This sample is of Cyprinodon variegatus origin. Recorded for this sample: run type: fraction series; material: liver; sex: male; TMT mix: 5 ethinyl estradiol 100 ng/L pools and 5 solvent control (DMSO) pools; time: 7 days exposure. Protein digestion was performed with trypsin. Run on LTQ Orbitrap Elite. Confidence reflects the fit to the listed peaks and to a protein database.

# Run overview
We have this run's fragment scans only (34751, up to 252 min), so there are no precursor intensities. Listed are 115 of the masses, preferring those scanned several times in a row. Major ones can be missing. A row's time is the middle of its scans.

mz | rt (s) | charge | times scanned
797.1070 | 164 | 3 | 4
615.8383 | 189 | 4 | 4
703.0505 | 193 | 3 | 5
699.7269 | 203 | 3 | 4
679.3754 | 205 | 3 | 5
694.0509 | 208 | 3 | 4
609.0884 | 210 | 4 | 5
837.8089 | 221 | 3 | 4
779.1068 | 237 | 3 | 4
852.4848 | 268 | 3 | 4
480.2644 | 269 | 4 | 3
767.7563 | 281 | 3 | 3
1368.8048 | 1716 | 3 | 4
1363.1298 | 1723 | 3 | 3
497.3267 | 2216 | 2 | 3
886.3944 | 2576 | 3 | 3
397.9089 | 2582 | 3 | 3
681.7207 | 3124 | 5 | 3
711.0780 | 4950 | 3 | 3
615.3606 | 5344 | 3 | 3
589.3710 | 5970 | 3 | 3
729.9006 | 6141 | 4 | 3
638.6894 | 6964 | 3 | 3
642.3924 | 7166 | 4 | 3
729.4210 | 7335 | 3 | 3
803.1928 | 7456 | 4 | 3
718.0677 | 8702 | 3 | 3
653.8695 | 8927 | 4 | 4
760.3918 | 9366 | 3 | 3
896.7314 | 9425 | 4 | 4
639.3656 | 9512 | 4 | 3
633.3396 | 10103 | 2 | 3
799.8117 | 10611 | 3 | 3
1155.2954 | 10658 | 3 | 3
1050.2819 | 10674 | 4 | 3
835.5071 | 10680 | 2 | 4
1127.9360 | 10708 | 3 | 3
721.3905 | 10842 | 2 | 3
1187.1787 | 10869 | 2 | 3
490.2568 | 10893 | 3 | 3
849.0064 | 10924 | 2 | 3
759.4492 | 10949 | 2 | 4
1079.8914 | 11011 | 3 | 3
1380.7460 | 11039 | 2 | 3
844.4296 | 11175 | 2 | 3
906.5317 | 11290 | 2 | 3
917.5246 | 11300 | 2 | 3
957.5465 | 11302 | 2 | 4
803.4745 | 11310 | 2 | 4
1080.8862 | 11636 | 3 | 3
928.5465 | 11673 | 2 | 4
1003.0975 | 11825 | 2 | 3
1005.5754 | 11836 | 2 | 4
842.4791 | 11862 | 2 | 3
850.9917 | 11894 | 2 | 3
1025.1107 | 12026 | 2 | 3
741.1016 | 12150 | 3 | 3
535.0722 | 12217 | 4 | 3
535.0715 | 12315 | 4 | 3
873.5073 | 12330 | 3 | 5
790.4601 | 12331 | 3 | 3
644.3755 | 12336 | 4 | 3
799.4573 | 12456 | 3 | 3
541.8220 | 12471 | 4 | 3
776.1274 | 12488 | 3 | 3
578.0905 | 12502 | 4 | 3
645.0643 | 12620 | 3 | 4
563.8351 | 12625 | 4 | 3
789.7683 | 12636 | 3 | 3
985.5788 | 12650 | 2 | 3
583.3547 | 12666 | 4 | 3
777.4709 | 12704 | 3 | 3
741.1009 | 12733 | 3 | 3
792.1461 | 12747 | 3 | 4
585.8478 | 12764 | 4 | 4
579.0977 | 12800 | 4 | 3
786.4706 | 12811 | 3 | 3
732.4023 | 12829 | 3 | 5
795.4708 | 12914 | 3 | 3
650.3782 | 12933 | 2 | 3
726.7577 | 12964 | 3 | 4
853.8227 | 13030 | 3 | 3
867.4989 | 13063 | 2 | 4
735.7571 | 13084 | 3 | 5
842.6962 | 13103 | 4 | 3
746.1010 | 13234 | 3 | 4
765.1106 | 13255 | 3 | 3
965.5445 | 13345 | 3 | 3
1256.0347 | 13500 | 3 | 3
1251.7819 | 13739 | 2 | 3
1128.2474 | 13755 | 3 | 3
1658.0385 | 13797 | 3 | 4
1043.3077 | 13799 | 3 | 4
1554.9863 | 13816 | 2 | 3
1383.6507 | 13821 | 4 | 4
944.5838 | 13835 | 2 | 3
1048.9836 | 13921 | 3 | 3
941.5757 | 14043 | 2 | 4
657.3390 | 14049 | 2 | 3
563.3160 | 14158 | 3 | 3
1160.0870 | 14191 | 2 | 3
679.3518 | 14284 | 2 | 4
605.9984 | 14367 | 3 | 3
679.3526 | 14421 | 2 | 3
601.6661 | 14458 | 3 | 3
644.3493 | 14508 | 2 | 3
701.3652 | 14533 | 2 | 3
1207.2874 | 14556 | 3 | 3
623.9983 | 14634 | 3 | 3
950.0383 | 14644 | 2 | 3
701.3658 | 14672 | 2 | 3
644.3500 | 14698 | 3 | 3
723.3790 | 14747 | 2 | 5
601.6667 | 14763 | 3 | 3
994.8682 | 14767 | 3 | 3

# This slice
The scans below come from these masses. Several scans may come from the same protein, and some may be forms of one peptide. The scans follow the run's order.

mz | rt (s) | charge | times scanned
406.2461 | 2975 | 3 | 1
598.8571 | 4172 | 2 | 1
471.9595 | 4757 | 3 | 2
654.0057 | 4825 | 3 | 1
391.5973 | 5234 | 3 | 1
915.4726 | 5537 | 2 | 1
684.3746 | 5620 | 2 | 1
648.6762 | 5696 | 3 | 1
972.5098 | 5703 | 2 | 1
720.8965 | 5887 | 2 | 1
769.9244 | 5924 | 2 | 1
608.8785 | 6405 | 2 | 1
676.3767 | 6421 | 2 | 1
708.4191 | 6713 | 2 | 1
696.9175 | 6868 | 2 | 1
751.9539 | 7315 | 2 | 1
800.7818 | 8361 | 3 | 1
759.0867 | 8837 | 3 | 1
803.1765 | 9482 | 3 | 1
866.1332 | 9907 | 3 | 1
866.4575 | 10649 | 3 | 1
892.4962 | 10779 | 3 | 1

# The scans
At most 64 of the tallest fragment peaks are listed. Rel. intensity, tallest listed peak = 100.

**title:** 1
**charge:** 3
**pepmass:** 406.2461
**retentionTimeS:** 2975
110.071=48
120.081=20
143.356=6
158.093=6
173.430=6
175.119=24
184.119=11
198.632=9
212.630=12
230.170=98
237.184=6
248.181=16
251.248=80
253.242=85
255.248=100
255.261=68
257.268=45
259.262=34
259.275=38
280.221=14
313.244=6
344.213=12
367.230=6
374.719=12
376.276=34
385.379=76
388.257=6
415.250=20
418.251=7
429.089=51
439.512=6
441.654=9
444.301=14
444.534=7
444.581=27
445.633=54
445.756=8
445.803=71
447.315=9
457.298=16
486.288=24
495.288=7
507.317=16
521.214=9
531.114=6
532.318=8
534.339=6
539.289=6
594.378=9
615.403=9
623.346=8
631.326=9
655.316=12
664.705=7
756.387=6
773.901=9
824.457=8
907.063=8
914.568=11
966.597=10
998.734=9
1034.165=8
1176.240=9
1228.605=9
Peptide call: unidentified

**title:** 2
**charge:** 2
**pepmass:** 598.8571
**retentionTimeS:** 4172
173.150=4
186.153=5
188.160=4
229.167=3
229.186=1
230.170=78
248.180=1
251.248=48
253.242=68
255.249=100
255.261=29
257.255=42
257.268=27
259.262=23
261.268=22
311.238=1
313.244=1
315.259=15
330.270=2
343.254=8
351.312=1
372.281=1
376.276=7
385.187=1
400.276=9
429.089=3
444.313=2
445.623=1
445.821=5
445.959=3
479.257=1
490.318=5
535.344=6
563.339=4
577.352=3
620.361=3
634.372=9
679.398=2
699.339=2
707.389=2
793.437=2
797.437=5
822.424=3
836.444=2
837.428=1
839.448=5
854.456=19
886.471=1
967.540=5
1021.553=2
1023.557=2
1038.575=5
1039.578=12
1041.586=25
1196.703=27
Peptide call: (+229.16)-IGYGSNK(+229.16)
Confidence: strong, 90%
Competing matches: none found
Source protein: 60S ribosomal protein L32 (A0A3Q2CX18)
Explained peaks:
cleaved tag: 230.170
a1: 315.259
b1: 343.254
a2: 372.281
y1: 376.276
b2: 400.276
y2: 490.318
a3: 535.344
b3: 563.339
y3: 577.352
b4: 620.361
y4: 634.372
a5: 679.398
b5: 707.389
y5: 797.437
y6-H2O: 836.444
y6-NH3: 837.428
y6: 854.456
precursor: 1196.703

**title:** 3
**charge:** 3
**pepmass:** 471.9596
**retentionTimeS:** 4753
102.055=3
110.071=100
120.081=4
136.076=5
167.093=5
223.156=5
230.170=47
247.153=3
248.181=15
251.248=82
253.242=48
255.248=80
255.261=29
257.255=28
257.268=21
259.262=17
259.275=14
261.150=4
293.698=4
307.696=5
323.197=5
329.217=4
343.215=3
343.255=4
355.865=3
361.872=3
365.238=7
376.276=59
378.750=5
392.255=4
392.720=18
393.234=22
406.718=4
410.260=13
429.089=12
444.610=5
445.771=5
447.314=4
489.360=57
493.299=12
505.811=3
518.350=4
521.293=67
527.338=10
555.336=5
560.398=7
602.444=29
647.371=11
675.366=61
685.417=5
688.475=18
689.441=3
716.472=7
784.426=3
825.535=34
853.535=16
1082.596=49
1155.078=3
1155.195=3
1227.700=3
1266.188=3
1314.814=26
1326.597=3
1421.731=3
Peptide call: (+229.16)-YQPGHLLK(+229.16)
Confidence: very strong, 99%
Competing matches: none found
Source protein: alpha-L-fucosidase (A0A3Q2CRW9)
Explained peaks:
imm. H: 110.071
imm. Y: 136.076
cleaved tag: 230.170
a1: 365.238
y1: 376.276
b1: 393.234
b5++: 406.718
y2: 489.360
a2: 493.299
b2: 521.293
y3: 602.444
a4: 647.371
b4: 675.366

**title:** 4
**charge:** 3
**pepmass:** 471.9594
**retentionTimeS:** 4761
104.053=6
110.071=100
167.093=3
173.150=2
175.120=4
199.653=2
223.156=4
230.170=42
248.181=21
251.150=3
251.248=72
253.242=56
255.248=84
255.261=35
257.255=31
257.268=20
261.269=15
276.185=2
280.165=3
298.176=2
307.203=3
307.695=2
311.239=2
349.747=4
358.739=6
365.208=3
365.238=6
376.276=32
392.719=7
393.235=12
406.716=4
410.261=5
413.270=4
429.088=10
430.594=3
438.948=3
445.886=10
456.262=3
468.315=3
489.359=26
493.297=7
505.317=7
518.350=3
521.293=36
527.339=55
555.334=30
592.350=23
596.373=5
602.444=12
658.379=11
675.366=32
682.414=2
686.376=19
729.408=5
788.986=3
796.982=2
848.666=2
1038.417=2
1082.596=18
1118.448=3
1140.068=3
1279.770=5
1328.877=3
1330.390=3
Same precursor as scan 3 and at about the same time. The peaks in common include scan 3's b1, b2, b4, b5++, y1, y2 and y3.
Peptide call: (+229.16)-YQPGHLLK(+229.16)
Confidence: very strong, 99%
Competing matches: none found
Source protein: alpha-L-fucosidase (A0A3Q2CRW9)
Explained peaks:
imm. H: 110.071
cleaved tag: 230.170
a1: 365.238
y1: 376.276
b1: 393.235
b5++: 406.716
y2: 489.359
a2: 493.297
b2: 521.293
y3: 602.444
b4: 675.366

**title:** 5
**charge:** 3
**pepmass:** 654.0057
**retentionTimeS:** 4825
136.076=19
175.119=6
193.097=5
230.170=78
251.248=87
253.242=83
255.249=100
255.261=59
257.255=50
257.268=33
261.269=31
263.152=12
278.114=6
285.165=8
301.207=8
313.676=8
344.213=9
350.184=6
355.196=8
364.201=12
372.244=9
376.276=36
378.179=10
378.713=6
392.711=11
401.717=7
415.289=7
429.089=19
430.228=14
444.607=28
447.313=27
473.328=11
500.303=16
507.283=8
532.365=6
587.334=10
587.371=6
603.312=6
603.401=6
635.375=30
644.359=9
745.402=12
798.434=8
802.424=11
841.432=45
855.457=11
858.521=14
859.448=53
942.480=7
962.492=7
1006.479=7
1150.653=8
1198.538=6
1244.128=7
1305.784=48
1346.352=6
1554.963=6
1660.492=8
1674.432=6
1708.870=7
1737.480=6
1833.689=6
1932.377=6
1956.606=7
Peptide call: (+229.16)-AAQSGTGGM(+15.99)VGYGMAK(+229.16)
Confidence: very strong, 99%
Competing matches: none found
Source protein: Dihydropteridine reductase (A0A3Q2DL96)
Explained peaks:
imm. Y: 136.076
cleaved tag: 230.170
GYG internal: 278.114
b1: 301.207
b2: 372.244
y1: 376.276
y2: 447.313
b3: 500.303
b4: 587.334
y4: 635.375
b5: 644.359
b6: 745.402
y5: 798.434
b7: 802.424
b8-H2O: 841.432
y6: 855.457
b8: 859.448
b9-CH4SO: 942.480
b9: 1006.479

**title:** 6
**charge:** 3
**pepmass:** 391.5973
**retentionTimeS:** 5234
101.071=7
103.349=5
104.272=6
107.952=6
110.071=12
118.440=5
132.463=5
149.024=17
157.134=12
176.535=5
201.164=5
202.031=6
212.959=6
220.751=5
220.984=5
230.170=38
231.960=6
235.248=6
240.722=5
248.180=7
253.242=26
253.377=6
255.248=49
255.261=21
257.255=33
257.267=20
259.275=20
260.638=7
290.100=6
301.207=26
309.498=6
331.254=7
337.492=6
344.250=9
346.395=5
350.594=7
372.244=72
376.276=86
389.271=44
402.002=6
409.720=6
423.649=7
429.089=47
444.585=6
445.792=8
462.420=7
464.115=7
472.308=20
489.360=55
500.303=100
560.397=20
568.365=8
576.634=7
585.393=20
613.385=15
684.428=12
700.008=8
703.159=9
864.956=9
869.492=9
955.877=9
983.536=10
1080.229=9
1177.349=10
Peptide call: (+229.16)-AAQLAIK(+229.16)
Confidence: very strong, 98%
Competing matches: none found
Source protein: 60S ribosomal protein L32 (A0A3Q2CX18)
Explained peaks:
imm. Q: 101.071
cleaved tag: 230.170
b1: 301.207
a2: 344.250
b2: 372.244
y1: 376.276
a3: 472.308
y2: 489.360
b3: 500.303
y3: 560.397
a4: 585.393
b4: 613.385
b5: 684.428

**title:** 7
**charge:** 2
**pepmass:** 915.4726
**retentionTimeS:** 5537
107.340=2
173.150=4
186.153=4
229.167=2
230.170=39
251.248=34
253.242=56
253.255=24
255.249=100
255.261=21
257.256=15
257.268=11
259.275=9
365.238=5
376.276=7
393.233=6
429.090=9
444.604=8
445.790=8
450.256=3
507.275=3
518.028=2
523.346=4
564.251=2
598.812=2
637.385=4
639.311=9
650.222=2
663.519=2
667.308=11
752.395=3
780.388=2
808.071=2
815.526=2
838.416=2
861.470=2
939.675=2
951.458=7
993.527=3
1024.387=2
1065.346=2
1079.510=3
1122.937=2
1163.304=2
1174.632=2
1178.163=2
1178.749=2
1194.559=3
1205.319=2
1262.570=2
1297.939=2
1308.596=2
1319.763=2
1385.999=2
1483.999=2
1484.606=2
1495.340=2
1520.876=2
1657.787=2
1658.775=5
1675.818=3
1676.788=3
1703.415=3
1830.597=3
Peptide call: (+229.16)-YGGC(+57.02)LGNQNNFK(+229.16)
Confidence: strong, 90%
Competing matches: none found
Source protein: Protein AMBP (A0A3Q2E1V6)
Explained peaks:
cleaved tag: 230.170
a1: 365.238
y1: 376.276
b1: 393.233
b2: 450.256
b3: 507.275
y2: 523.346
y3: 637.385
a4: 639.311
b4: 667.308
a5: 752.395
b5: 780.388
b7: 951.458
y6: 993.527
b8: 1079.510

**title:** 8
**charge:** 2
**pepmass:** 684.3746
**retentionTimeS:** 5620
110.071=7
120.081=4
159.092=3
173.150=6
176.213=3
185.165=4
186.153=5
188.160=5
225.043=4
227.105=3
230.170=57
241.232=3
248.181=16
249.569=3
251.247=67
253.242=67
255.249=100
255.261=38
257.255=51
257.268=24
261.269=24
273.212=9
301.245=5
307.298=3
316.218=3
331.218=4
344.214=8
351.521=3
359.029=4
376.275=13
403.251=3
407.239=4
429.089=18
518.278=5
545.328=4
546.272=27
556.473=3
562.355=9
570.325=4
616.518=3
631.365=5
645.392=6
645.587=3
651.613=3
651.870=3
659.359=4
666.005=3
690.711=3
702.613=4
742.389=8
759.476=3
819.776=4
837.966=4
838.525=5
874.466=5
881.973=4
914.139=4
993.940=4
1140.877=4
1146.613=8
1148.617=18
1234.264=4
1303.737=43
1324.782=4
Peptide call: (+229.16)-NSDLM(+15.99)WK(+229.16)
Confidence: strong, 90%
Competing matches: none found
Source protein: Dihydropteridine reductase (A0A3Q2DL96)
Explained peaks:
imm. W: 159.092
cleaved tag: 230.170
a1: 316.218
b1: 344.214
y1: 376.275
a2: 403.251
a3: 518.278
y2-NH3: 545.328
b3: 546.272
y2: 562.355
a4: 631.365
y3-CH4SO: 645.392
b4: 659.359
b5-CH4SO: 742.389

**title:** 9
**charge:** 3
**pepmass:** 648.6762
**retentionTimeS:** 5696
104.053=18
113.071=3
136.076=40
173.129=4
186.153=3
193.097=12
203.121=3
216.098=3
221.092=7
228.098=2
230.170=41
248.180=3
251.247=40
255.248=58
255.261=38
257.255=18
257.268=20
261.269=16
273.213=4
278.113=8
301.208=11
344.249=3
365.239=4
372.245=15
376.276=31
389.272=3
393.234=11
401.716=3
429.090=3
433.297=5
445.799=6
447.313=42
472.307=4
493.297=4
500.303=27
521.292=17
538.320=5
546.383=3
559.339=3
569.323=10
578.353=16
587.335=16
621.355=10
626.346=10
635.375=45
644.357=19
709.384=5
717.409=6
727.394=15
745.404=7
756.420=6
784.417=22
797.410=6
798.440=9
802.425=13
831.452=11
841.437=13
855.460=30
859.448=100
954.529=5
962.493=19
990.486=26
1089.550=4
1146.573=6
Against scan 5, the neutral mass is about 15.99 Da lighter. The peaks in common include that scan's b6, b7, b8, y1, y2, y4, y5 and y6. Moved by the same mass: that scan's b9 to 990.486.
Peptide call: (+229.16)-AAQSGTGGMVGYGMAK(+229.16)
Confidence: very strong, 99%
Competing matches: none found
Source protein: Dihydropteridine reductase (A0A3Q2DL96)
Explained peaks:
imm. M: 104.053
imm. Y: 136.076
GY-CO internal: 193.097
QS internal: 216.098
GY internal: 221.092
cleaved tag: 230.170
a1: 273.213
GYG internal: 278.113
b1: 301.208
a2: 344.249
b2: 372.245
y1: 376.276
y2: 447.313
a3: 472.307
b3: 500.303
a4: 559.339
b4-H2O: 569.323
y3: 578.353
b4: 587.335
b5-H2O: 626.346
y4: 635.375
b5: 644.357
a6: 717.409
b6-H2O: 727.394
b6: 745.404
b7-H2O: 784.417
y5: 798.440
b7: 802.425
a8: 831.452
b8-H2O: 841.437
y6: 855.460
b8: 859.448
y7: 954.529
a9: 962.493
b9: 990.486
b10: 1089.550
b11: 1146.573

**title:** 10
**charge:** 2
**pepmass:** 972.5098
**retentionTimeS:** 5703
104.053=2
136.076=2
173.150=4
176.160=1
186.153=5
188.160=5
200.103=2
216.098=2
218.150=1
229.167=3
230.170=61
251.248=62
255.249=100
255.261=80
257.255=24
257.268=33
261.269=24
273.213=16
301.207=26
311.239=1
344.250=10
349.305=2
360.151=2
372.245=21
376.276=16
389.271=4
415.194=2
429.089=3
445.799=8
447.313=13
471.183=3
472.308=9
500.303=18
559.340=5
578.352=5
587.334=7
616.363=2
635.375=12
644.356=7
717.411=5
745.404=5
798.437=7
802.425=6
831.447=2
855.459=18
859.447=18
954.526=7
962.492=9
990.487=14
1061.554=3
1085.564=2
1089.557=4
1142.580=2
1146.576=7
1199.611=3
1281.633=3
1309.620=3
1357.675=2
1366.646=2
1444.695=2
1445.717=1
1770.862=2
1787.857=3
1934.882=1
The same neutral mass as scan 9, at another charge and at about the same time. The peaks in common include that scan's b11, y1, y2, y3, y4, y5, y6 and y7.
Peptide call: (+229.16)-AAQSGTGGMVGYGMAK(+229.16)
Confidence: very strong, 99%
Competing matches: none found
Source protein: Dihydropteridine reductase (A0A3Q2DL96)
Explained peaks:
imm. M: 104.053
imm. Y: 136.076
GTG internal: 216.098
cleaved tag: 230.170
a1: 273.213
b1: 301.207
a2: 344.250
b2: 372.245
y1: 376.276
y2: 447.313
a3: 472.308
b3: 500.303
a4: 559.340
y3: 578.352
b4: 587.334
a5: 616.363
y4: 635.375
b5: 644.356
a6: 717.411
b6: 745.404
y5: 798.437
b7: 802.425
a8: 831.447
y6: 855.459
b8: 859.447
y7: 954.526
a9: 962.492
b9: 990.487
a10: 1061.554
y8: 1085.564
b10: 1089.557
y9: 1142.580
b11: 1146.576
y10: 1199.611
y12: 1357.675

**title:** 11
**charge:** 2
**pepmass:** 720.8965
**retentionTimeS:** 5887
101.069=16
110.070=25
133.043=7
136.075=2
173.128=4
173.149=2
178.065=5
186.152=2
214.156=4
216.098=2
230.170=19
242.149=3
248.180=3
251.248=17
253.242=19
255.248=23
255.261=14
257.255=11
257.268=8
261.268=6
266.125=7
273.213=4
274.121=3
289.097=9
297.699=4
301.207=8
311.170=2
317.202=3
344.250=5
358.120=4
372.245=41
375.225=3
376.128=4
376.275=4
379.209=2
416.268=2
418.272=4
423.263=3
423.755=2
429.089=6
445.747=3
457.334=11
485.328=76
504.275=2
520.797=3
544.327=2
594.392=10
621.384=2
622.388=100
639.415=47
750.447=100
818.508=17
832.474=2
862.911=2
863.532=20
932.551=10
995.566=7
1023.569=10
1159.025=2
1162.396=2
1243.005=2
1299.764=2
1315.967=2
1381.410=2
Peptide call: (+229.16)-AAIHQLC(+57.02)QSLA
Confidence: very strong, 98%
Competing matches: none found
Source protein: Dihydropteridine reductase (A0A3Q2DL96)
Explained peaks:
imm. H: 110.070
imm. C(cam): 133.043
QL-CO internal: 214.156
QS internal: 216.098
cleaved tag: 230.170
QL internal: 242.149
HQ internal: 266.125
a1: 273.213
LC(+57.02) internal: 274.121
C(+57.02)Q internal: 289.097
b1: 301.207
a2: 344.250
C(+57.02)QS-H2O internal: 358.120
b2: 372.245
C(+57.02)QS internal: 376.128
IHQ internal: 379.209
b6-H2O++: 423.263
b6-NH3++: 423.755
a3: 457.334
b3: 485.328
a4: 594.392
b4: 622.388
b5: 750.447
b6: 863.532
a7: 995.566
b7: 1023.569

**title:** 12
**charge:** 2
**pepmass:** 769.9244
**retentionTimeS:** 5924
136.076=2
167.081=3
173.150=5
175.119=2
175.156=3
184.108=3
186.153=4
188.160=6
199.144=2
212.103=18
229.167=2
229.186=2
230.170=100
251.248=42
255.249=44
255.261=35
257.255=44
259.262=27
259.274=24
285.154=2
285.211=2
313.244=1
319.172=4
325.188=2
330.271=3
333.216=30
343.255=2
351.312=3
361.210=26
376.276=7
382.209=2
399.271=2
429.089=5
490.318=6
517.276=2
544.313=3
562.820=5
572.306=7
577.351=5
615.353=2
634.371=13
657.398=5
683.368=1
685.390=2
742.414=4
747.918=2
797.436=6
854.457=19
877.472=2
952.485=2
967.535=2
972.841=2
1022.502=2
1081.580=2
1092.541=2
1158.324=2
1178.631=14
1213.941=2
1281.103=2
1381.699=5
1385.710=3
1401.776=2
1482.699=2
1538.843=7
Relative to scan 2, this peptide measures about 342.13 Da heavier. Shared peaks include that scan's y1, y2, y3, y4, y5 and y6. Moved by the same mass: that scan's b1 to 685.390 (b4 here), b2 to 742.414 (b5 here).
Peptide call: (+229.16)-MPNIGYGSNK(+229.16)
Confidence: very strong, 99%
Competing matches: none found
Source protein: 60S ribosomal protein L32 (A0A3Q2CX18)
Explained peaks:
imm. Y: 136.076
cleaved tag: 230.170
NIG internal: 285.154
PNI internal: 325.188
a1: 333.216
b1: 361.210
y1: 376.276
PNIG internal: 382.209
y2: 490.318
a3: 544.313
b3: 572.306
y3: 577.351
y4: 634.371
a4: 657.398
b4: 685.390
b5: 742.414
y5: 797.436
y6: 854.457
y7: 967.535
y8: 1081.580
y9: 1178.631
precursor: 1538.843

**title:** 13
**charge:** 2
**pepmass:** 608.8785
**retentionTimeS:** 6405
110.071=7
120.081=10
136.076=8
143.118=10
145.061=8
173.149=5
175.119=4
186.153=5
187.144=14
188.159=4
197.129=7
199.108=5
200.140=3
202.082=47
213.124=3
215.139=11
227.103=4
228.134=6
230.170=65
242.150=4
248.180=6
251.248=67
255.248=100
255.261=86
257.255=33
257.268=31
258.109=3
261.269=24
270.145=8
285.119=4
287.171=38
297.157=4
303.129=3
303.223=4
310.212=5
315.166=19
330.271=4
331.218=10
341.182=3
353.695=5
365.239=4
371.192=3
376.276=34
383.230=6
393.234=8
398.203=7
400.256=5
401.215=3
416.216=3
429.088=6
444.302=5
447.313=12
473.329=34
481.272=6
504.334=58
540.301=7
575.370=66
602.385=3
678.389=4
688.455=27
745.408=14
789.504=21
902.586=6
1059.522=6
Peptide call: SGGLLTLAGAK(+229.16)
Confidence: very strong, 99%
Competing matches: none found
Source protein: Dihydropteridine reductase (A0A3Q2DL96)
Explained peaks:
b2: 145.061
b3: 202.082
GGL internal: 228.134
cleaved tag: 230.170
LAG internal: 242.150
a4: 287.171
b4-H2O: 297.157
b4: 315.166
y1: 376.276
y2: 447.313
y3: 504.334
y4: 575.370
y5: 688.455
y6: 789.504
y7: 902.586

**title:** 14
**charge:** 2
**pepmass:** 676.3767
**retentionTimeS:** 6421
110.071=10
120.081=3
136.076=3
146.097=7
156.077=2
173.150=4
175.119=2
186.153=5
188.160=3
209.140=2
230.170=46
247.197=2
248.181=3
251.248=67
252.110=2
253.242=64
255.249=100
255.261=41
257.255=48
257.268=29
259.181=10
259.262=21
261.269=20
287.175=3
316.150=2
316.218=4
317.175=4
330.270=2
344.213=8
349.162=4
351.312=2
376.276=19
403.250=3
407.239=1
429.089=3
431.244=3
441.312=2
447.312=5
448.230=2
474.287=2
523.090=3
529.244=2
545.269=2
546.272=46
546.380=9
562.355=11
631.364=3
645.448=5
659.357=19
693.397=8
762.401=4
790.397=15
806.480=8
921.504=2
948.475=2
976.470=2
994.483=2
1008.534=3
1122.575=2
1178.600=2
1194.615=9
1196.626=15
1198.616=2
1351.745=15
Against scan 8, the neutral mass is about 16.00 Da lighter. Recurring here: that scan's b1, b3, b4, y1 and y2.
Peptide call: (+229.16)-NSDLMWK(+229.16)
Confidence: very strong, 99%
Competing matches: none found
Source protein: Dihydropteridine reductase (A0A3Q2DL96)
Explained peaks:
cleaved tag: 230.170
SDL internal: 316.150
a1: 316.218
b1: 344.213
y1: 376.276
a2: 403.250
b2: 431.244
b3-NH3: 529.244
b3: 546.272
y2: 562.355
a4: 631.364
b4: 659.357
y3: 693.397
a5: 762.401
b5: 790.397
y4: 806.480
y5: 921.504
a6: 948.475
b6: 976.470
y6: 1008.534
precursor: 1351.745

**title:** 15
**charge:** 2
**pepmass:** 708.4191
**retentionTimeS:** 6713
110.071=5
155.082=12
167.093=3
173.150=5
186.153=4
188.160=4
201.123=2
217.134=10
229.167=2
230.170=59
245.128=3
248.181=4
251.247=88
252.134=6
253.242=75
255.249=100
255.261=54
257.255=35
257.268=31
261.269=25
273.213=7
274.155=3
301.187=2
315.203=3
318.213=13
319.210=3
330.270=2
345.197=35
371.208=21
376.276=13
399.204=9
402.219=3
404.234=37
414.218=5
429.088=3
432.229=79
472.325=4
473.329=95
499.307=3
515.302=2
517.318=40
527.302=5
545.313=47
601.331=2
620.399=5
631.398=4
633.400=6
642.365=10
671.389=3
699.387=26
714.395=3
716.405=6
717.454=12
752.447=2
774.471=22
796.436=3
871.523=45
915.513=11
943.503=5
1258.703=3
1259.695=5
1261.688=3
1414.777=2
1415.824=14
Peptide call: (+229.16)-DSLPGPFPK(+229.16)
Confidence: very strong, 99%
Competing matches: none found
Source protein: NADH dehydrogenase [ubiquinone] 1 beta subcomplex subunit 8, mitochondrial (A0A3Q2CFJ2)
Explained peaks:
PG internal: 155.082
SL internal: 201.123
PF-CO internal: 217.134
cleaved tag: 230.170
PF internal: 245.128
PGP internal: 252.134
b1: 345.197
y1: 376.276
PGPF internal: 399.204
a2: 404.234
b2-H2O: 414.218
b2: 432.229
y2: 473.329
a3: 517.318
b3-H2O: 527.302
b3: 545.313
y3: 620.399
b4: 642.365
a5: 671.389
b5: 699.387
y4: 717.454
y5: 774.471
b6: 796.436
y6: 871.523
a7: 915.513
b7: 943.503
precursor: 1415.824

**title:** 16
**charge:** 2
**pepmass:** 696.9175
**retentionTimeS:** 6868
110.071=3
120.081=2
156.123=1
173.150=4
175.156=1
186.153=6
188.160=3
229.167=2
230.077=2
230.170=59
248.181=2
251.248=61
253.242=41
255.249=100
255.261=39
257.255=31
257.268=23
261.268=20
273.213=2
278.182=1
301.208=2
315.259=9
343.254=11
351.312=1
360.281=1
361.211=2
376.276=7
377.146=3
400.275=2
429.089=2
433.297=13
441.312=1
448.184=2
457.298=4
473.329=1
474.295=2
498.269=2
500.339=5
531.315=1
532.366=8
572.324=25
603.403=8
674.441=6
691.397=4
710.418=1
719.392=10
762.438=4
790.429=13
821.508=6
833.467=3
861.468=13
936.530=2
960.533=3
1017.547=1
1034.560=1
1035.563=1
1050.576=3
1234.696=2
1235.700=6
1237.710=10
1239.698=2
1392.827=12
Peptide call: (+229.16)-LNMMAAK(+229.16)R
Confidence: weak, 45%
Competing matches: none found
Source protein: Catenin alpha-1 (A0A3Q2E4V1), if the peptide is right
Explained peaks:
cleaved tag: 230.170
a1: 315.259
b1: 343.254
b2: 457.298
y3: 603.403
y4: 674.441
b4: 719.392
b5: 790.429
b6: 861.468
y6: 936.530
y7: 1050.576
precursor: 1392.827

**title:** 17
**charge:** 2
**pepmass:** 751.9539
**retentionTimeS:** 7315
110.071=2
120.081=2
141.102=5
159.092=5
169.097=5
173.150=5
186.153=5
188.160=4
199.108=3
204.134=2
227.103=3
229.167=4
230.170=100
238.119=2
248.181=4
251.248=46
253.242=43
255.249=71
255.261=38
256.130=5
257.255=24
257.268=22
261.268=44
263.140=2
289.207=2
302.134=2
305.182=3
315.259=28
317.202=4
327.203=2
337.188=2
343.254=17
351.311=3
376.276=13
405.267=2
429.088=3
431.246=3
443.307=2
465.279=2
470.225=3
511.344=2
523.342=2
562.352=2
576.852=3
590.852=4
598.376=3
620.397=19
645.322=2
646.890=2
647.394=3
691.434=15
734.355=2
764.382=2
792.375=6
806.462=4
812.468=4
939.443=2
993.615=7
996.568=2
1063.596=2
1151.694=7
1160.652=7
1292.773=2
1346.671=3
Peptide call: (+229.16)-IPASVDAPFK(+229.16)
Confidence: very strong, 99%
Competing matches: none found
Source protein: Platelet-activating factor acetylhydrolase (A0A3Q2FCP2)
Explained peaks:
imm. F: 120.081
cleaved tag: 230.170
a1: 315.259
b1: 343.254
y1: 376.276
b3: 511.344
y2: 523.342
b4: 598.376
y3: 620.397
y4: 691.434
y5: 806.462
b6: 812.468
y8: 1063.596
y9: 1160.652

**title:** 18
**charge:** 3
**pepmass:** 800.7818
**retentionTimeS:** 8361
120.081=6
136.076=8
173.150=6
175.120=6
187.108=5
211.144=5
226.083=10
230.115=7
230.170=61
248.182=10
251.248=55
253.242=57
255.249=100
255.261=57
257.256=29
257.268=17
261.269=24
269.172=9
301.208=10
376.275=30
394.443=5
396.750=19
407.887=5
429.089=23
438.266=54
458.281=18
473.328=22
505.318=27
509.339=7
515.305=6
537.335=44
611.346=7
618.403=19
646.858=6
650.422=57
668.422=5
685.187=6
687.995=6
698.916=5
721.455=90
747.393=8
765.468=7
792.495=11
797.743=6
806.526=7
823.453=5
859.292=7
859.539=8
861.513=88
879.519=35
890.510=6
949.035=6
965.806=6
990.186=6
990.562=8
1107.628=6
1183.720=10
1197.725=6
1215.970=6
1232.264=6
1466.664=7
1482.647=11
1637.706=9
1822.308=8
Peptide call: (+229.16)-AHVLAASVENATQNFLEK(+229.16)
Confidence: very strong, 99%
Competing matches: none found
Source protein: Catenin alpha-1 (A0A3Q2E4V1)
Explained peaks:
imm. F: 120.081
SV internal: 187.108
TQ internal: 230.115
cleaved tag: 230.170
b3++: 269.172
b1: 301.208
y1: 376.275
b6++: 396.750
b2: 438.266
y2: 505.318
a3: 509.339
b3: 537.335
b10++: 611.346
y3: 618.403
b11++: 646.858
b4: 650.422
b5: 721.455
y4: 765.468
b6: 792.495
b7-H2O: 861.513
b7: 879.519
b9: 1107.628

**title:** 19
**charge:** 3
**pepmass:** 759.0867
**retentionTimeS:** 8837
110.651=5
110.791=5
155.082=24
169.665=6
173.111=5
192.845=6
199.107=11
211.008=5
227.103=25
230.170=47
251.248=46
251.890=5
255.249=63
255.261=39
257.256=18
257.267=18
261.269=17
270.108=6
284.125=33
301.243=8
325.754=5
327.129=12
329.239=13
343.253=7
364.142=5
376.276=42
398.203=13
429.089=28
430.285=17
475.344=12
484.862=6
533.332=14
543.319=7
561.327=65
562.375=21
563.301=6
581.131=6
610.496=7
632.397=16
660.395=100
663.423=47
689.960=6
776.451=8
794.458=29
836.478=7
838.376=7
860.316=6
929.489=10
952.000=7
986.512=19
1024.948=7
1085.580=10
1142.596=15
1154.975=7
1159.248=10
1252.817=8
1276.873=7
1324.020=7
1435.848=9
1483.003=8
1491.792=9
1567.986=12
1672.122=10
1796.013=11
Peptide call: (+229.16)-VTMVPGDGVGPELMTSVK(+229.16)
Confidence: very strong, 99%
Competing matches: none found
Source protein: Isocitrate dehydrogenase [NAD] subunit, mitochondrial (A0A3Q2DVJ9)
Explained peaks:
PG internal: 155.082
PE-CO internal: 199.107
PE internal: 227.103
cleaved tag: 230.170
PGD internal: 270.108
GPE internal: 284.125
a1: 301.243
PGDG internal: 327.129
b1: 329.239
y1: 376.276
b2: 430.285
y2: 475.344
a3: 533.332
b3-H2O: 543.319
b3: 561.327
y3: 562.375
a4: 632.397
b4: 660.395
y4: 663.423
y5-H2O: 776.451
y5: 794.458
b7: 929.489
b8: 986.512
b9: 1085.580
b10: 1142.596

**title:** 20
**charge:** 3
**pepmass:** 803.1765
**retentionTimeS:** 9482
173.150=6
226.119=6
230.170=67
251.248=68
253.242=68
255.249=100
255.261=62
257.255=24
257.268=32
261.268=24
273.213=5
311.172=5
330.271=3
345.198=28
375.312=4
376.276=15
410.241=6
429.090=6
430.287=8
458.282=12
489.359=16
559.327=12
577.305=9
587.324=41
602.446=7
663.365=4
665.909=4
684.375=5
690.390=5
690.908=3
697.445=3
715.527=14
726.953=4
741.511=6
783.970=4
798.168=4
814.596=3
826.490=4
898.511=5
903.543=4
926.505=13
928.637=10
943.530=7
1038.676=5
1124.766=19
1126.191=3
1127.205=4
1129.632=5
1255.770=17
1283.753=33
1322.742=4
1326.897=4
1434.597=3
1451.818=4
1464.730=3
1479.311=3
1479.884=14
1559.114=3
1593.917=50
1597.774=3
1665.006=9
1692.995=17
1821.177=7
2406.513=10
Peptide call: (+229.16)-DLEPLEK(+229.16)PVNVLLLK(+229.16)
Confidence: very strong, 99%
Competing matches: none found
Source protein: Tight junction protein 2a (zona occludens 2) (A0A3Q2CT15)
Explained peaks:
cleaved tag: 230.170
PVN internal: 311.172
b1: 345.198
y1: 376.276
PVNV internal: 410.241
a2: 430.287
b2: 458.282
y2: 489.359
a3: 559.327
b3: 587.324
y3: 602.446
b4: 684.375
b8++: 690.908
PLEK(+229.16) internal: 697.445
y4: 715.527
y9++: 741.511
y5: 814.596
a6: 898.511
b12++: 903.543
b6: 926.505
y6: 928.637
y8: 1124.766
a7: 1255.770
b7: 1283.753
b9: 1479.884
b10: 1593.917
a11: 1665.006
b11: 1692.995

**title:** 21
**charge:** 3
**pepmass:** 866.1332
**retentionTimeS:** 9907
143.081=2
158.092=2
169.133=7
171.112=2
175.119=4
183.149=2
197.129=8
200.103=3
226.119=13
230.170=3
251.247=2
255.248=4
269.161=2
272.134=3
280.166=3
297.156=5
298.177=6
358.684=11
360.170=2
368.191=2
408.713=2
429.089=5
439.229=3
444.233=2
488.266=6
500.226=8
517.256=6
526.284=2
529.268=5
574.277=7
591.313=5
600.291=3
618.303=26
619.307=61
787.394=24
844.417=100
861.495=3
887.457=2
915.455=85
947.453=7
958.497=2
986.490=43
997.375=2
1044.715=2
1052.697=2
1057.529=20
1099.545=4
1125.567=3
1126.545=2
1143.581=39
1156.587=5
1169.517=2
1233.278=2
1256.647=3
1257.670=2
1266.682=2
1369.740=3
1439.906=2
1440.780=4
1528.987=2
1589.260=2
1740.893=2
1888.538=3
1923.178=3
Peptide call: (+229.16)-NSGMPAGAAAVAILPVTLDTPMNR
Confidence: very strong, 99%
Competing matches: none found
Source protein: Dihydropteridine reductase (A0A3Q2DL96)
Explained peaks:
AA internal: 143.081
y1-NH3: 158.092
PV-CO internal: 169.133
AV internal: 171.112
y1: 175.119
PV internal: 197.129
AGA internal: 200.103
PAG internal: 226.119
cleaved tag: 230.170
y2-NH3: 272.134
PVT-H2O internal: 280.166
PAGA internal: 297.156
PVT internal: 298.177
PAGAA internal: 368.191
PAGAAA internal: 439.229
b3: 488.266
y4-NH3: 500.226
y4: 517.256
PVTLD internal: 526.284
a4: 591.313
y5-H2O: 600.291
y5: 618.303
b4: 619.307
b6: 787.394
b7: 844.417
a8: 887.457
b8: 915.455
y8: 947.453
a9: 958.497
b9: 986.490
b10: 1057.529
y10-H2O: 1125.567
y10-NH3: 1126.545
y10: 1143.581
b11: 1156.587
y12: 1369.740
y13: 1440.780

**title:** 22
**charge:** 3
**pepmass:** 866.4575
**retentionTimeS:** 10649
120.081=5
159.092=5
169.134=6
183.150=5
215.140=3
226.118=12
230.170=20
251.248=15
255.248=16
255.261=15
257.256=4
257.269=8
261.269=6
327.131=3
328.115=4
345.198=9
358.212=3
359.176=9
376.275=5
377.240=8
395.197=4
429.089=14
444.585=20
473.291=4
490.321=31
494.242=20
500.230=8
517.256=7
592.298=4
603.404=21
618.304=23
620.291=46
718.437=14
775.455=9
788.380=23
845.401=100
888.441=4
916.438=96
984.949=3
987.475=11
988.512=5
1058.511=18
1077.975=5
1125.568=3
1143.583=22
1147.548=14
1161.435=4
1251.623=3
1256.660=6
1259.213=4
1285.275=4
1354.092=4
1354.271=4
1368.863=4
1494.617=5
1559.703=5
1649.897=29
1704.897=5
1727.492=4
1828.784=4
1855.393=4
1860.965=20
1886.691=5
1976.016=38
Against scan 21, this peptide measures about 0.97 Da heavier. Recurring here: scan 21's y4, y5 and y10. Moved by the same mass: scan 21's b4 to 620.291, b6 to 788.380, b7 to 845.401, b8 to 916.438, b9 to 987.475.
Peptide call: (+229.16)-N(+0.98)SGMPAGAAAVAILPVTLDTPMNR
Confidence: strong, 90%
Competing matches: none found
Source protein: Dihydropteridine reductase (A0A3Q2DL96)
Explained peaks:
TL internal: 215.140
PAG internal: 226.118
cleaved tag: 230.170
b1: 345.198
y4-NH3: 500.230
y4: 517.256
a4: 592.298
y5: 618.304
b4: 620.291
b6: 788.380
b7: 845.401
a8: 888.441
b8: 916.438
b9: 987.475
b10: 1058.511
y10-H2O: 1125.568
y10: 1143.583
y11: 1256.660

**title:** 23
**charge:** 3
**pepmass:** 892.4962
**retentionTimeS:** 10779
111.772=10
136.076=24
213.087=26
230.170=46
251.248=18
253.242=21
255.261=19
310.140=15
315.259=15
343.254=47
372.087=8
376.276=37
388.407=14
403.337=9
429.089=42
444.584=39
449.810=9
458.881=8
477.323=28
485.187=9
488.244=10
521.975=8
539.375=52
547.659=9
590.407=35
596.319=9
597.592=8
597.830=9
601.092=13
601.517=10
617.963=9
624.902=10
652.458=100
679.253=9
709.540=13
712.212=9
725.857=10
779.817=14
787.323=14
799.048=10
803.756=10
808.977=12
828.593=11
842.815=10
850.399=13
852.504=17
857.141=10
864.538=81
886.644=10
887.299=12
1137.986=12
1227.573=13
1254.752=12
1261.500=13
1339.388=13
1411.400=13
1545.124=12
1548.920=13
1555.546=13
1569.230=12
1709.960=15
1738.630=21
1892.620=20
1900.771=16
Peptide call: (+229.16)-LPVLPDPLYNTQENFDLTK(+229.16)
Confidence: very strong, 99%
Competing matches: none found
Source protein: Protein AMBP (A0A3Q2E1V6)
Explained peaks:
imm. Y: 136.076
cleaved tag: 230.170
PDP internal: 310.140
a1: 315.259
b1: 343.254
y1: 376.276
y2: 477.323
b3: 539.375
y3: 590.407
b4: 652.458
y5: 852.504
b6: 864.538

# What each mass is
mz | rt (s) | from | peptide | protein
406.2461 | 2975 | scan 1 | unlabelled | -
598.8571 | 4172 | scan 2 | (+229.16)-IGYGSNK(+229.16) | 60S ribosomal protein L32 (A0A3Q2CX18)
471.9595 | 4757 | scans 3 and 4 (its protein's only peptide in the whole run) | (+229.16)-YQPGHLLK(+229.16) | alpha-L-fucosidase (A0A3Q2CRW9) (rests on one peptide)
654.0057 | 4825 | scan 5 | (+229.16)-AAQSGTGGM(+15.99)VGYGMAK(+229.16) | Dihydropteridine reductase (A0A3Q2DL96)
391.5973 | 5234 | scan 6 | (+229.16)-AAQLAIK(+229.16) | 60S ribosomal protein L32 (A0A3Q2CX18)
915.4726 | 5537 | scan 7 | (+229.16)-YGGC(+57.02)LGNQNNFK(+229.16) | Protein AMBP (A0A3Q2E1V6)
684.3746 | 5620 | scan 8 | (+229.16)-NSDLM(+15.99)WK(+229.16) | Dihydropteridine reductase (A0A3Q2DL96)
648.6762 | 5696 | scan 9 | (+229.16)-AAQSGTGGMVGYGMAK(+229.16) | Dihydropteridine reductase (A0A3Q2DL96)
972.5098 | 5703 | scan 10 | (+229.16)-AAQSGTGGMVGYGMAK(+229.16) | Dihydropteridine reductase (A0A3Q2DL96)
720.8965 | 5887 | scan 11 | (+229.16)-AAIHQLC(+57.02)QSLA | Dihydropteridine reductase (A0A3Q2DL96)
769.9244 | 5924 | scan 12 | (+229.16)-MPNIGYGSNK(+229.16) | 60S ribosomal protein L32 (A0A3Q2CX18)
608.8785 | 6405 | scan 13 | SGGLLTLAGAK(+229.16) | Dihydropteridine reductase (A0A3Q2DL96)
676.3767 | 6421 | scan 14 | (+229.16)-NSDLMWK(+229.16) | Dihydropteridine reductase (A0A3Q2DL96)
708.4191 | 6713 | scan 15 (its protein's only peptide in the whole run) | (+229.16)-DSLPGPFPK(+229.16) | NADH dehydrogenase [ubiquinone] 1 beta subcomplex subunit 8, mitochondrial (A0A3Q2CFJ2) (rests on one peptide)
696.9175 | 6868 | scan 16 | (+229.16)-LNMMAAK(+229.16)R (only a guess) | Catenin alpha-1 (A0A3Q2E4V1), if the peptide is right
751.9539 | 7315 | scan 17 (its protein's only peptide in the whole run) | (+229.16)-IPASVDAPFK(+229.16) | Platelet-activating factor acetylhydrolase (A0A3Q2FCP2) (rests on one peptide)
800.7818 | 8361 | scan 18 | (+229.16)-AHVLAASVENATQNFLEK(+229.16) | Catenin alpha-1 (A0A3Q2E4V1)
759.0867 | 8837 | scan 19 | (+229.16)-VTMVPGDGVGPELMTSVK(+229.16) | Isocitrate dehydrogenase [NAD] subunit, mitochondrial (A0A3Q2DVJ9)
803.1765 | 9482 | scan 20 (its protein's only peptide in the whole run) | (+229.16)-DLEPLEK(+229.16)PVNVLLLK(+229.16) | Tight junction protein 2a (zona occludens 2) (A0A3Q2CT15) (rests on one peptide)
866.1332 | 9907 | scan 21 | (+229.16)-NSGMPAGAAAVAILPVTLDTPMNR | Dihydropteridine reductase (A0A3Q2DL96)
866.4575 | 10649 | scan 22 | (+229.16)-N(+0.98)SGMPAGAAAVAILPVTLDTPMNR | Dihydropteridine reductase (A0A3Q2DL96)
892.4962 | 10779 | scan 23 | (+229.16)-LPVLPDPLYNTQENFDLTK(+229.16) | Protein AMBP (A0A3Q2E1V6)

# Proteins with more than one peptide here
- Scans 2, 6 and 12: 3 peptides of 60S ribosomal protein L32 (A0A3Q2CX18). These scans cover residues 55-64 and 115-121 of its 135 residues.
- Scans 5, 8, 9, 10, 11, 13, 14, 21 and 22: 5 peptides of Dihydropteridine reductase (A0A3Q2DL96). These scans cover residues 96-102, 121-158 and 161-184 of its 236 residues.
- Scans 7 and 23: 2 peptides of Protein AMBP (A0A3Q2E1V6). These scans cover residues 22-40 and 266-277 of its 354 residues.